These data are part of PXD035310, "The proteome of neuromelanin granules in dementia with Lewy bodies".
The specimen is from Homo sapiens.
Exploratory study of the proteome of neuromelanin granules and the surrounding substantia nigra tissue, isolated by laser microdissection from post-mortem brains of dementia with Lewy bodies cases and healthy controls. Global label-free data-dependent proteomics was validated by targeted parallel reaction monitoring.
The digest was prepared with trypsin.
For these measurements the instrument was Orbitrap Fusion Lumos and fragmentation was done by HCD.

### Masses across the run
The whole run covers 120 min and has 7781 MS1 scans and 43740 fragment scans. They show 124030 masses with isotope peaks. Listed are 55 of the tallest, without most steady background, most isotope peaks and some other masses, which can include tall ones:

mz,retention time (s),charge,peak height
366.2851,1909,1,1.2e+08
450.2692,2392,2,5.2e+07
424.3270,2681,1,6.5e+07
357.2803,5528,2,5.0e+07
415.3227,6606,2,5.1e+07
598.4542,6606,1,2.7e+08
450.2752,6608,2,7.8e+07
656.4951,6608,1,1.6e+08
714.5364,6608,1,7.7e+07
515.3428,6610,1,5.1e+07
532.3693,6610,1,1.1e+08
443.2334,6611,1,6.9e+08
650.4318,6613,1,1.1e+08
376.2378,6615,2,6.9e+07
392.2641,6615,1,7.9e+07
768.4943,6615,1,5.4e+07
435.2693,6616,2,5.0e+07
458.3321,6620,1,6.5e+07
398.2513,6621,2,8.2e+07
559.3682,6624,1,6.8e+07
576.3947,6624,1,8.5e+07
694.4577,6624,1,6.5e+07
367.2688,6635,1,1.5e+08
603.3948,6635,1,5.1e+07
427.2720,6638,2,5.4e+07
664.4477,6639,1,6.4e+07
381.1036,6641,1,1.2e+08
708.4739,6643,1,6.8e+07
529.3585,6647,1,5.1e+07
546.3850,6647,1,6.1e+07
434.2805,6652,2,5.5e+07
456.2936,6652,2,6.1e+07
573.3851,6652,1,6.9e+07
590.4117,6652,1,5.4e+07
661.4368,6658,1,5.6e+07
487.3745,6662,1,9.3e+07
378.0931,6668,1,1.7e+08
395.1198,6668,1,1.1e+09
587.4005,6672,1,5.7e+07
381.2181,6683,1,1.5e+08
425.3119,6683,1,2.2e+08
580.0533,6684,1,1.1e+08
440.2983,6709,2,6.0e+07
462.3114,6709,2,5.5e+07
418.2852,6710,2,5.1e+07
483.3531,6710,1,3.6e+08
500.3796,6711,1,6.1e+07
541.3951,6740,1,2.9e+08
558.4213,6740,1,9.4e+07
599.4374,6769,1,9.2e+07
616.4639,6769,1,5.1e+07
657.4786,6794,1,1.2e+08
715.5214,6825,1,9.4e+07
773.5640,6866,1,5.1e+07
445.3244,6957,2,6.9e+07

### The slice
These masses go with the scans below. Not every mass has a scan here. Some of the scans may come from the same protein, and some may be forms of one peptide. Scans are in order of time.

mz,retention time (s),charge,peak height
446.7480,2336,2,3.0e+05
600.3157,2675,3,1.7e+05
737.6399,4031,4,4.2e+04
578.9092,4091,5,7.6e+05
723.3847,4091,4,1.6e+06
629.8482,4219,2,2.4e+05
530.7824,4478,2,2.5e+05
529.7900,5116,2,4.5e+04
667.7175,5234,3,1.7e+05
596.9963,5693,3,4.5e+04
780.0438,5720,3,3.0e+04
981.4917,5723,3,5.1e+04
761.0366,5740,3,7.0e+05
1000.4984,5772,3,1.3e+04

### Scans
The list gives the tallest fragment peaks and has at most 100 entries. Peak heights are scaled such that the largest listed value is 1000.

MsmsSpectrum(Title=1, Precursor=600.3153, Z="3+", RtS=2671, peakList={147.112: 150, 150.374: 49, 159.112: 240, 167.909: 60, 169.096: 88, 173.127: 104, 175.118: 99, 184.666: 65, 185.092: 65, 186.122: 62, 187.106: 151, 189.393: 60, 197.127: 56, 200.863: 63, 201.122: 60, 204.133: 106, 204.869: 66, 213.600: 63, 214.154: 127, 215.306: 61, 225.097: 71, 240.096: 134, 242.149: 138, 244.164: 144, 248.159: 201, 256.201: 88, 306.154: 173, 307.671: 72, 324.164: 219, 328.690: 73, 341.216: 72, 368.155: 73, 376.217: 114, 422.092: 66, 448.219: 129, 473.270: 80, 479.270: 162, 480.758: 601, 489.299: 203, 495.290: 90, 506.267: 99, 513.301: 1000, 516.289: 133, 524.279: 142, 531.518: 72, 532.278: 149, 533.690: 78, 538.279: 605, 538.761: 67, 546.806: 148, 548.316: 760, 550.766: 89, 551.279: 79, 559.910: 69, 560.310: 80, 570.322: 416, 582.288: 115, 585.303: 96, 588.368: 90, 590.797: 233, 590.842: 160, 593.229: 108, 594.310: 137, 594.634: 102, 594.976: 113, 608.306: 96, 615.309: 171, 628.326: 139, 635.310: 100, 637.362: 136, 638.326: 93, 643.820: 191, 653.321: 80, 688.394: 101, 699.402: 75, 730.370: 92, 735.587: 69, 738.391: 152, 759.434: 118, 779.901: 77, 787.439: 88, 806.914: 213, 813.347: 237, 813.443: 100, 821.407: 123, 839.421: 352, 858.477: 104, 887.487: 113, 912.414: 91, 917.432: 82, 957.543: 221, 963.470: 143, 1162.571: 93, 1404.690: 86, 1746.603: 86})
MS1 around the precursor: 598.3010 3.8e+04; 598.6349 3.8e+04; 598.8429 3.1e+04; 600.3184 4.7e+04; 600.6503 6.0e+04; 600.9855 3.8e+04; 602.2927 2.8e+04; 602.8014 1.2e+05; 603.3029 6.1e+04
Sequence: SVHSLISDFK[Carbamidomethyl]DPPTAK
Conf.: likely
Also possible: SVHSLISDFKDPPTAK[Carbamidomethyl] (unlikely)
The peaks do not settle the modification site.
From: Syntaxin-binding protein 1 (STXBP1, P61764), if the peptide is right
Assigned peaks for the first candidate: 513.301 is y5, 538.279 is y14(3+), 480.758 is y8(2+), 839.421 is b8, 159.112 is a2, 324.164 is b3, 806.914 is y14(2+), 643.820 is b11(2+), 306.154 is b3-18, 738.391 is y13(2+), 187.106 is b2, 147.112 is y1, 524.279 is b5, 628.326 is y6, 594.310 is parent-18(3+), 637.362 is b6, 448.219 is int. DFK[Carbamidomethyl], 821.407 is b8-18, 594.634 is parent-17(3+), 813.443 is y7, 635.310 is b11-17(2+), 506.267 is b5-18, 1162.571 is y10, 638.326 is y11(2+), 495.290 is y5-18, 169.096 is b2-18, 225.097 is int. HS, 201.122 is y2-17

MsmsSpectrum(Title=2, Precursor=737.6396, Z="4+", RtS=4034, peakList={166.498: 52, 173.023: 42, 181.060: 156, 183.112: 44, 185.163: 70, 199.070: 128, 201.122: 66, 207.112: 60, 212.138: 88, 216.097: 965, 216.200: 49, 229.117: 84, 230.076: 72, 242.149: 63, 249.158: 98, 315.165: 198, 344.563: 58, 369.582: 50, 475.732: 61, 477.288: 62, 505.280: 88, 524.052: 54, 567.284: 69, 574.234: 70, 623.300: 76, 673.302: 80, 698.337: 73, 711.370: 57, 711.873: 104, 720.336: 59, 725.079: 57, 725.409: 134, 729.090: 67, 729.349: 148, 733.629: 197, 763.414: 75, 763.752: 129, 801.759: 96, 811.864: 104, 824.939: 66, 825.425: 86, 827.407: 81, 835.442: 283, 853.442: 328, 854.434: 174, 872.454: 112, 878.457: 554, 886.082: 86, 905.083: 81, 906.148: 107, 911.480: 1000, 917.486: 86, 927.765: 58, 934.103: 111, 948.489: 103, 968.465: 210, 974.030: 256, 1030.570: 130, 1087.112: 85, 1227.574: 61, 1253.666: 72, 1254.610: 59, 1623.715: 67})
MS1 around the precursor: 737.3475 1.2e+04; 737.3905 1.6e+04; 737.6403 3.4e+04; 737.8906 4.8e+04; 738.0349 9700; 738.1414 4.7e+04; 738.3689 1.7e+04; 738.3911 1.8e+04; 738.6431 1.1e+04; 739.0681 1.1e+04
Sequence: no reliable match

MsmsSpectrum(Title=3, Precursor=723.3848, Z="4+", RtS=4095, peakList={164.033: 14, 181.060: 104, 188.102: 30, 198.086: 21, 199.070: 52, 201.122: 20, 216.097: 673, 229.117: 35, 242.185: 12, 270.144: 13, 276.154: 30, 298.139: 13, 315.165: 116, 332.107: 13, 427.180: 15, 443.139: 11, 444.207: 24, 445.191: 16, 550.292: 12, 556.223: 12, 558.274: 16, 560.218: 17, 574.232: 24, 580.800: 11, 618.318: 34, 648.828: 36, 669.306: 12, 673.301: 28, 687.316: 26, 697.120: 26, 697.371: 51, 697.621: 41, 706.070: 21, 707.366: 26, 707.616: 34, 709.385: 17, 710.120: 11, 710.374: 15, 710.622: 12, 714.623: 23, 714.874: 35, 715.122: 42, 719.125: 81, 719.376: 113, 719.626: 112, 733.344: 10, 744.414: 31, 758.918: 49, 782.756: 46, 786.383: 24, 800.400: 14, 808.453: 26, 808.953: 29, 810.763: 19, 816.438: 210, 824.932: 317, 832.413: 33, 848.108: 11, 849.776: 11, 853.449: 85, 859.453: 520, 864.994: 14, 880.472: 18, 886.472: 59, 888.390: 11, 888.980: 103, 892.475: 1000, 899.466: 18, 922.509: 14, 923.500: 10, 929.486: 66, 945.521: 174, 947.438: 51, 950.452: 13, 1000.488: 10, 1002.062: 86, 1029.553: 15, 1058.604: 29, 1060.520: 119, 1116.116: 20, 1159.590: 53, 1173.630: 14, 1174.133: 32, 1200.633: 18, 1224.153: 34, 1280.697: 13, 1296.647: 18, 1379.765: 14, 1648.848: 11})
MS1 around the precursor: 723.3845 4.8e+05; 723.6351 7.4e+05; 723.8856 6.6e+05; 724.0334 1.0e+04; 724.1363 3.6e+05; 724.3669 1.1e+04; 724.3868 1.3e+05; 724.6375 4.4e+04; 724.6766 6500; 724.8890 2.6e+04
Sequence: SQVETDDLILKPGVVHVIDVDRGEEK
Conf.: confident
From: Aquaporin-4 (AQP4, P55087)
Assigned peaks: 892.475 is y24(3+), 216.097 is b2, 859.453 is y23(3+), 824.932 is y15(2+), 816.438 is y22(3+), 945.521 is y17(2+), 1060.520 is y9, 315.165 is b3, 719.376 is parent-17(4+) 13C, 719.626 is parent-17(4+) 13C2, 888.980 is y16(2+), 1002.062 is y18(2+), 719.125 is parent-17(4+), 1159.590 is y10, 199.070 is b2-17, 947.438 is y8, 782.756 is y21(3+), 648.828 is y11(2+), 229.117 is int. VE, 618.318 is y5, 1224.153 is y22(2+), 832.413 is y7, 1174.133 is y21(2+) 13C, 744.414 is y20(3+), 276.154 is y2, 188.102 is a2, 1058.604 is y19(2+), 444.207 is b4, 198.086 is b2-18, 706.070 is y19(3+), 1116.116 is y20(2+), 201.122 is int. VE-28, 880.472 is y16-17(2+), 1296.647 is y11, 445.191 is y4-17, 427.180 is b4-17, 1173.630 is y21(2+), 298.139 is b3-17, 332.107 is int. TDD, 550.292 is y15(3+), 242.185 is int. LK, 888.390 is b8, 1648.848 is y15, 733.344 is y6

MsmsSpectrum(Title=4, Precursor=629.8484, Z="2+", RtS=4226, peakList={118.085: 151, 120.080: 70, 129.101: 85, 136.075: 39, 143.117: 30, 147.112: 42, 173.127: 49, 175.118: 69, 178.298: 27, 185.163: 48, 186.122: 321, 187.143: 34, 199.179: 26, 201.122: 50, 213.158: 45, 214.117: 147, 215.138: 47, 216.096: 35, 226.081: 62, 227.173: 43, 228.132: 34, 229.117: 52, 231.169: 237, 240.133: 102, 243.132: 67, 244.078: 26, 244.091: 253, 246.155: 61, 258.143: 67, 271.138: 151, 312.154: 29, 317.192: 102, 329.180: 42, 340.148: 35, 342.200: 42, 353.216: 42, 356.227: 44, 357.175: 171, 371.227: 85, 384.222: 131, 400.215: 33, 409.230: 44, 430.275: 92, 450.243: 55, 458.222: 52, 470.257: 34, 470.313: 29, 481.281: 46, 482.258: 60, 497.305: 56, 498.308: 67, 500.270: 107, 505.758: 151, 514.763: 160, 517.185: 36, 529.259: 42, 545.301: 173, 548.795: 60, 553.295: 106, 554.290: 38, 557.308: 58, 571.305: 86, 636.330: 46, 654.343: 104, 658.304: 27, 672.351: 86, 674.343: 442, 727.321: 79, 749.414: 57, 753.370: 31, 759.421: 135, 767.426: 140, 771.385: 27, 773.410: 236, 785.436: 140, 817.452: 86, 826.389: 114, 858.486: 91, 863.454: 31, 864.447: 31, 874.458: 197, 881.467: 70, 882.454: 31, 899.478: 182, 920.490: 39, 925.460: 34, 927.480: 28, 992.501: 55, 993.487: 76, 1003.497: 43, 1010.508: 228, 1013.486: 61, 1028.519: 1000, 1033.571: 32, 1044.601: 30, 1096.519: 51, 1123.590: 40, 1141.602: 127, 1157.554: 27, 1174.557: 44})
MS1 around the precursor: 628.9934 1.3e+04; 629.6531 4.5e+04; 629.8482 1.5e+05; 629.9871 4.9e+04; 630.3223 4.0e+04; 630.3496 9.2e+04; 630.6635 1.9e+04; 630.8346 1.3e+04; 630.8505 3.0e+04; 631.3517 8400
Sequence: EKLEATINELV
Conf.: confident
From: Thioredoxin (TXN, P10599)
Assigned peaks: 1028.519 is b9, 244.091 is int. NE, 231.169 is y2, 1010.508 is b9-18, 899.478 is b8, 357.175 is int. INE, 514.763 is b9(2+), 118.085 is y1, 505.758 is b9-18(2+), 785.436 is b7, 767.426 is b7-18, 759.421 is y7, 1141.602 is b10, 500.270 is b4, 553.295 is b5-18, 654.343 is b6-18, 240.133 is b2-18, 571.305 is b5, 672.351 is b6, 371.227 is b3, 881.467 is b8-18, 243.132 is int. LE, 258.143 is b2, 226.081 is int. NE-18, 482.258 is b4-18, 450.243 is b8(2+), 458.222 is int. TINE, 215.138 is int. TI, 213.158 is y2-18, 329.180 is int. TIN, 342.200 is y3-18, 353.216 is b3-18, 1123.590 is b10-18, 216.096 is int. NE-28, 187.143 is int. TI-28, 470.257 is int. INEL, 228.132 is int. IN, 400.215 is int. ATIN, 882.454 is b8-17

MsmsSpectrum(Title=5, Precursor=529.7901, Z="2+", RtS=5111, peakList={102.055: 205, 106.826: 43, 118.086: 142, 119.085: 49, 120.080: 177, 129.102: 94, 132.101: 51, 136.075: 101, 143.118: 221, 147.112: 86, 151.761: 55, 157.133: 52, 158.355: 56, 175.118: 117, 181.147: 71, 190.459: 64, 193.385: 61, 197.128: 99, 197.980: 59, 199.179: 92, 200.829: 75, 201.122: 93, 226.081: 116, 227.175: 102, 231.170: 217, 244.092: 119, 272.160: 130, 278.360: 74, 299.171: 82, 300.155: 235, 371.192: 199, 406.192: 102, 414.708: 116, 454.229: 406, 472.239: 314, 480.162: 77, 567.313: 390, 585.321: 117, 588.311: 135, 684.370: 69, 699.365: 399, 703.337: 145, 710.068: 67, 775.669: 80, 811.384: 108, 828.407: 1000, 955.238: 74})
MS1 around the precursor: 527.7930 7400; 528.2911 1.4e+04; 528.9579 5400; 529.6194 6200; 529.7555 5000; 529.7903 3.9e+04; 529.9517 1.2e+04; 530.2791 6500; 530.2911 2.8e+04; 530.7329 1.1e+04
Against scan 4, the neutral mass is about 200.12 Da lighter. Shared peaks include that scan's y1 and y2. Shifted by that mass: scan 4's b4 to 300.155 (b2 here), b5 to 371.192 (b3 here), b6 to 472.239 (b4 here), b7 to 585.321 (b5 here), b8 to 699.365 (b6 here).
Sequence: [Carbamidomethyl]-LEATINELV
Conf.: likely
From: Thioredoxin (TXN, P10599), if the peptide is right
Assigned peaks: 828.407 is b7, 454.229 is b4-18, 699.365 is b6, 567.313 is b5-18, 472.239 is b4, 300.155 is b2, 143.118 is a1, 231.170 is y2, 102.055 is imm. E, 371.192 is b3, 118.086 is y1, 272.160 is a2, 244.092 is int. NE, 585.321 is b5, 226.081 is int. NE-18, 811.384 is b7-17

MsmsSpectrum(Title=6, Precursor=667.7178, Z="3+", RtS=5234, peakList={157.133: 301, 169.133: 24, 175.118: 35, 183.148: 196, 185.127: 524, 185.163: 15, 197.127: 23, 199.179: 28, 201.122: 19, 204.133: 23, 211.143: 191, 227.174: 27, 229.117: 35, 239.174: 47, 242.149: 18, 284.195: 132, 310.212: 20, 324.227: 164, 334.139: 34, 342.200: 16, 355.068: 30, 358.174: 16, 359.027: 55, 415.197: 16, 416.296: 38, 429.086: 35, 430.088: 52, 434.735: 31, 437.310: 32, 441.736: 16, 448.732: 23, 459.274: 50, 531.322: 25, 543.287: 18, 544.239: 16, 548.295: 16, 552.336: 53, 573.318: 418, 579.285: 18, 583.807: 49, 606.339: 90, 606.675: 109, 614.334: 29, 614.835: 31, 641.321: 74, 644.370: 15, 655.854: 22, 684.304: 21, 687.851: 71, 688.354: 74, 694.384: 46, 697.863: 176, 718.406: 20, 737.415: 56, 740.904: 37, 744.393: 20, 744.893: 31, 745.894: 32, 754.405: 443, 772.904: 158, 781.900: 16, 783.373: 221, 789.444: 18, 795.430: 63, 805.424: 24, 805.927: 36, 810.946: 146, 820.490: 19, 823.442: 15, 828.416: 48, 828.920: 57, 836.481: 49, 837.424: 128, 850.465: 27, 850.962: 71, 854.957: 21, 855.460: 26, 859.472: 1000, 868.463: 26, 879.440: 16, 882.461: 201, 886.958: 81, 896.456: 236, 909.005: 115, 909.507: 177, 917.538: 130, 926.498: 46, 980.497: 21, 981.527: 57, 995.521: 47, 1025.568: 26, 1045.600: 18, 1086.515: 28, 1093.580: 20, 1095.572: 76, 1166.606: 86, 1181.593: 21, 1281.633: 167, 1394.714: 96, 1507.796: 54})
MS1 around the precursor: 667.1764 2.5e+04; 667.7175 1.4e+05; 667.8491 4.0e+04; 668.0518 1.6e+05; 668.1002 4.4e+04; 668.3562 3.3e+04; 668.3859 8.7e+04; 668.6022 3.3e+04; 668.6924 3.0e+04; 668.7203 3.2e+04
Sequence: AIVPILLDANVSTYDKIR
Conf.: confident
From: Syntaxin-binding protein 1 (STXBP1, P61764)
Assigned peaks: 859.472 is y15(2+), 185.127 is b2, 754.405 is y13(2+), 573.318 is y15(3+), 157.133 is a2, 882.461 is y7, 183.148 is int. PI-28, 211.143 is int. PI, 909.507 is y16(2+) 13C, 697.863 is y12(2+), 1281.633 is y11, 324.227 is int. PIL, 810.946 is y14(2+), 284.195 is b3, 909.005 is y16(2+), 606.675 is y16(3+) 13C, 1394.714 is y12, 606.339 is y16(3+), 1166.606 is y10, 1095.572 is y9, 641.321 is y11(2+), 850.962 is y15-17(2+), 795.430 is y6, 981.527 is y8, 1507.796 is y13, 552.336 is int. PILLD, 583.807 is y10(2+), 694.384 is y5, 416.296 is y3, 175.118 is y1, 229.117 is int. LD, 437.310 is int. PILL, 745.894 is y13-17(2+), 199.179 is int. IL-28, 850.465 is y15-18(2+), 227.174 is int. IL, 531.322 is y4, 169.133 is int. VP-28, 197.127 is int. VP, 310.212 is int. IVP, 201.122 is int. LD-28, 548.295 is y9(2+), 441.736 is y7(2+), 342.200 is int. LLD

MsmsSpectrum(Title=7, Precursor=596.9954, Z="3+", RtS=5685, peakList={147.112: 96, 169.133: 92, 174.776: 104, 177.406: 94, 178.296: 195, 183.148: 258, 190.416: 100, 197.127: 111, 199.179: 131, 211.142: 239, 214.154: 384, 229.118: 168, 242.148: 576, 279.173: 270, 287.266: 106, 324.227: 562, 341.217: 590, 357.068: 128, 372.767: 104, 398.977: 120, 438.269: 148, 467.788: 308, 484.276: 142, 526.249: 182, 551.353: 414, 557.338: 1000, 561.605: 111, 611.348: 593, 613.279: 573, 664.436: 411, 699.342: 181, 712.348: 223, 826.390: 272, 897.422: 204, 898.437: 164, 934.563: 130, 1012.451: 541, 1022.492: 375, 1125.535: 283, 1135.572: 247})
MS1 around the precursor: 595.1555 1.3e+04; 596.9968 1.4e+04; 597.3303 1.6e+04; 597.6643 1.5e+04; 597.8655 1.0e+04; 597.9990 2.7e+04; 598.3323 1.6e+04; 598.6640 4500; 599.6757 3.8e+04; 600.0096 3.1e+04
Sequence: [Carbamidomethyl]-AIVPILLDANVSTYDK
Conf.: likely
From: Syntaxin-binding protein 1 (STXBP1, P61764), if the peptide is right
Assigned peaks: 341.217 is b3, 242.148 is b2, 613.279 is y5, 324.227 is int. PIL, 1012.451 is y9, 551.353 is b5, 664.436 is b6, 214.154 is a2, 1125.535 is y10, 826.390 is y7, 183.148 is int. PI-28, 211.142 is int. PI, 712.348 is y6, 897.422 is y8, 526.249 is y4, 229.118 is int. LD, 438.269 is b4, 197.127 is int. VP, 147.112 is y1, 169.133 is int. VP-28

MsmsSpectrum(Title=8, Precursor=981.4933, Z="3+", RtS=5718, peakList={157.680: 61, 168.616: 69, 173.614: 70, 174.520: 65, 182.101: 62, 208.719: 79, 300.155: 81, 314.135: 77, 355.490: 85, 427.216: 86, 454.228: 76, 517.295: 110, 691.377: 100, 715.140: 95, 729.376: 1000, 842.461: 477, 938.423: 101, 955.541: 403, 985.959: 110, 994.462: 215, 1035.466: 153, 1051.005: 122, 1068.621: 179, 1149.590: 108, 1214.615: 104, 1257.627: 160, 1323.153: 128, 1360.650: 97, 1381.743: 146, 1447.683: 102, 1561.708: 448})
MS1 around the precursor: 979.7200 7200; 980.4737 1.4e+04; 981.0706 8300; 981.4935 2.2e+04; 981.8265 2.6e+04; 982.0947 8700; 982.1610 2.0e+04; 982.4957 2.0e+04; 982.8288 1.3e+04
Sequence: ADLESESFRPNLSDPSELLLPDQIEK
Conf.: probable
From: Oxidation resistance protein 1 (OXR1, Q8N573)
Assigned peaks: 729.376 is y6, 842.461 is y7, 1561.708 is b14, 955.541 is y8, 994.462 is b18(2+), 1068.621 is y9, 1257.627 is y22(2+), 1035.466 is b9, 1381.743 is y12, 1051.005 is b19(2+), 517.295 is y4, 985.959 is b18-17(2+), 1149.590 is y20(2+), 691.377 is y12(2+), 427.216 is int. PSEL, 300.155 is b3, 314.135 is int. PSE, 454.228 is int. LPDQ

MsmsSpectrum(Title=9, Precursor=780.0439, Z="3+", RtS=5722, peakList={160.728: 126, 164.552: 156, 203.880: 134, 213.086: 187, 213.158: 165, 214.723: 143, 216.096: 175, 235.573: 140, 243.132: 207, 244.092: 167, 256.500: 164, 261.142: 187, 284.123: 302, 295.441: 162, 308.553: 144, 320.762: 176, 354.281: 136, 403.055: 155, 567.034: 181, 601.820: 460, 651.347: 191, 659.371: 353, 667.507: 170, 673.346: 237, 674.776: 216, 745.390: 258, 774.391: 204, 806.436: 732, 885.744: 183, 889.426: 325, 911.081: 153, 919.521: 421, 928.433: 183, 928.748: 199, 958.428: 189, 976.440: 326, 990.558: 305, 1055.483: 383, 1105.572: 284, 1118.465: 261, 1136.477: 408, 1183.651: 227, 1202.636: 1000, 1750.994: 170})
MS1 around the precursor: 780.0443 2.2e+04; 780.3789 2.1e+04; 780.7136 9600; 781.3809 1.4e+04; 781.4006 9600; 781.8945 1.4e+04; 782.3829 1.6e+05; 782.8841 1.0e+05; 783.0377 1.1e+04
Sequence: AAHVFFTDSC[Carbamidomethyl]PDALFNE[Carbamidomethyl]LVK
Conf.: possible
Also possible: AAHVFFTDSC[Carbamidomethyl]PDALFNELVK[Carbamidomethyl] (unlikely)
The peaks do not settle the modification site.
From: Syntaxin-binding protein 1 (STXBP1, P61764), if the peptide is right
Assigned peaks for the first candidate: 1202.636 is y10, 806.436 is y6, 601.820 is y10(2+), 919.521 is y7, 1136.477 is b10, 659.371 is y5, 976.440 is b9, 889.426 is b8, 990.558 is y8, 284.123 is int. PDA, 1105.572 is y9, 1118.465 is b10-18, 673.346 is b6, 674.776 is b12(2+), 774.391 is b7, 958.428 is b9-18, 213.086 is int. PD, 213.158 is int. LV

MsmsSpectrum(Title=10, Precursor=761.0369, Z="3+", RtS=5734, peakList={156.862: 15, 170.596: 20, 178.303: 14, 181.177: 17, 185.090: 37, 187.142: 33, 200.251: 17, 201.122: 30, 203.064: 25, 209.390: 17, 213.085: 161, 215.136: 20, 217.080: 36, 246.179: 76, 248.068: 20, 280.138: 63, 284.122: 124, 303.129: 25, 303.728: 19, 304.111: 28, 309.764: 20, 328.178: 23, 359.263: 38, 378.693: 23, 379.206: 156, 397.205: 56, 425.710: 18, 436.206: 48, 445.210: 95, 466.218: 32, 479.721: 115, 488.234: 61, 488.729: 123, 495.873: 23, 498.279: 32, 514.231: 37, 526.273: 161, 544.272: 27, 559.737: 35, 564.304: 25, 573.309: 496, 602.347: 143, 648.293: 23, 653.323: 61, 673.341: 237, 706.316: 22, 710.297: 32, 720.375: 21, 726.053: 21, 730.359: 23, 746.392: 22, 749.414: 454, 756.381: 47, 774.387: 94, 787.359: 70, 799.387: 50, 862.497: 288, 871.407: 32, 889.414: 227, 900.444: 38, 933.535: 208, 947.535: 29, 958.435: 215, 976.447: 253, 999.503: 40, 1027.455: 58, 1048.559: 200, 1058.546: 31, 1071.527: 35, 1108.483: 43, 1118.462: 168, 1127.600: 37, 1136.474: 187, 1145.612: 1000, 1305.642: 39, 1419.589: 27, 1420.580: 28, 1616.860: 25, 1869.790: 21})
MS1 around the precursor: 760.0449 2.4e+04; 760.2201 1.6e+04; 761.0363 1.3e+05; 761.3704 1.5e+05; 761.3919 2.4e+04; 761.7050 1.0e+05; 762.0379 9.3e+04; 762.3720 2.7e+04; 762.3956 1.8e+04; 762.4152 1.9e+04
Sequence: AAHVFFTDSC[Carbamidomethyl]PDALFNELVK
Conf.: confident
From: Syntaxin-binding protein 1 (STXBP1, P61764)
Assigned peaks: 1145.612 is y10, 573.309 is y10(2+), 749.414 is y6, 862.497 is y7, 976.447 is b9, 673.341 is b6, 889.414 is b8, 958.435 is b9-18, 933.535 is y8, 1048.559 is y9, 1136.474 is b10, 1118.462 is b10-18, 526.273 is b5, 213.085 is int. PD, 379.206 is b4, 602.347 is y5, 284.122 is int. PDA, 488.729 is b9(2+), 479.721 is b9-18(2+), 445.210 is b8(2+), 774.387 is b7, 246.179 is y2, 280.138 is b3, 653.323 is y11(2+), 397.205 is int. PDAL, 436.206 is b8-18(2+), 756.381 is b7-18, 1108.483 is a10, 1305.642 is y11, 359.263 is y3, 185.090 is int. PD-28, 1127.600 is y10-18, 217.080 is int. TD, 559.737 is b10-18(2+), 710.297 is b13(2+), 498.279 is a5, 871.407 is b8-18, 1420.580 is b13 13C, 304.111 is int. TDS, 544.272 is int. PDALF, 1419.589 is b13, 203.064 is int. DS, 564.304 is y10-18(2+), 378.693 is b7-18(2+), 746.392 is a7, 248.068 is int. SC[Carbamidomethyl]

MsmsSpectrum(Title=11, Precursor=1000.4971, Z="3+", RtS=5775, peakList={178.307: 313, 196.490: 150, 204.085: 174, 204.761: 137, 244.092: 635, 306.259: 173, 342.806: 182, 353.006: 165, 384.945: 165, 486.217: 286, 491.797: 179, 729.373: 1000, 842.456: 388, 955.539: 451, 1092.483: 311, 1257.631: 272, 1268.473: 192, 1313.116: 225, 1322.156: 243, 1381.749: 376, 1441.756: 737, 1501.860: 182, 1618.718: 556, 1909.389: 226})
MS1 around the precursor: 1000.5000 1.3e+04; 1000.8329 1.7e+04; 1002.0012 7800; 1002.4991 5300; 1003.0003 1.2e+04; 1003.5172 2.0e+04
Sequence: [Carbamidomethyl]-ADLESESFRPNLSDPSELLLPDQIEK
Conf.: unlikely
From: Oxidation resistance protein 1 (OXR1, Q8N573), if the peptide is right
Assigned peaks: 729.373 is y6, 244.092 is b2, 1618.718 is b14, 955.539 is y8, 842.456 is y7, 1381.749 is y12, 1092.483 is b9, 486.217 is b4, 1257.631 is y22(2+), 1322.156 is y23(2+)

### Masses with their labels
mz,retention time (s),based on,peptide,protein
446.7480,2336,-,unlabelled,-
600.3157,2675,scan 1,SVHSLISDFK[Carbamidomethyl]DPPTAK (uncertain),"STXBP1, if the peptide is right"
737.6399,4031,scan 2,unlabelled,-
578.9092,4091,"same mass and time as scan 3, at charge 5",SQVETDDLILKPGVVHVIDVDRGEEK,AQP4
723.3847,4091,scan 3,SQVETDDLILKPGVVHVIDVDRGEEK,AQP4
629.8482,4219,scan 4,EKLEATINELV,TXN
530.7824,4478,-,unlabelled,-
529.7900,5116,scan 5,[Carbamidomethyl]-LEATINELV (uncertain),"TXN, if the peptide is right"
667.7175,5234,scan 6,AIVPILLDANVSTYDKIR,STXBP1
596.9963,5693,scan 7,[Carbamidomethyl]-AIVPILLDANVSTYDK (uncertain),"STXBP1, if the peptide is right"
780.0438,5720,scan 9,AAHVFFTDSC[Carbamidomethyl]PDALFNE[Carbamidomethyl]LVK (uncertain),"STXBP1, if the peptide is right"
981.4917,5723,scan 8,ADLESESFRPNLSDPSELLLPDQIEK,OXR1
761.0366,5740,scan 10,AAHVFFTDSC[Carbamidomethyl]PDALFNELVK,STXBP1
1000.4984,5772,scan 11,[Carbamidomethyl]-ADLESESFRPNLSDPSELLLPDQIEK (only a guess),"OXR1, if the peptide is right"

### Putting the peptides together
- Scans 6 and 10: 2 peptides of Syntaxin-binding protein 1 (STXBP1, P61764). These scans cover residues 101-120 and 389-406 of its 594 residues. Scans 1, 7 and 9 may belong here too.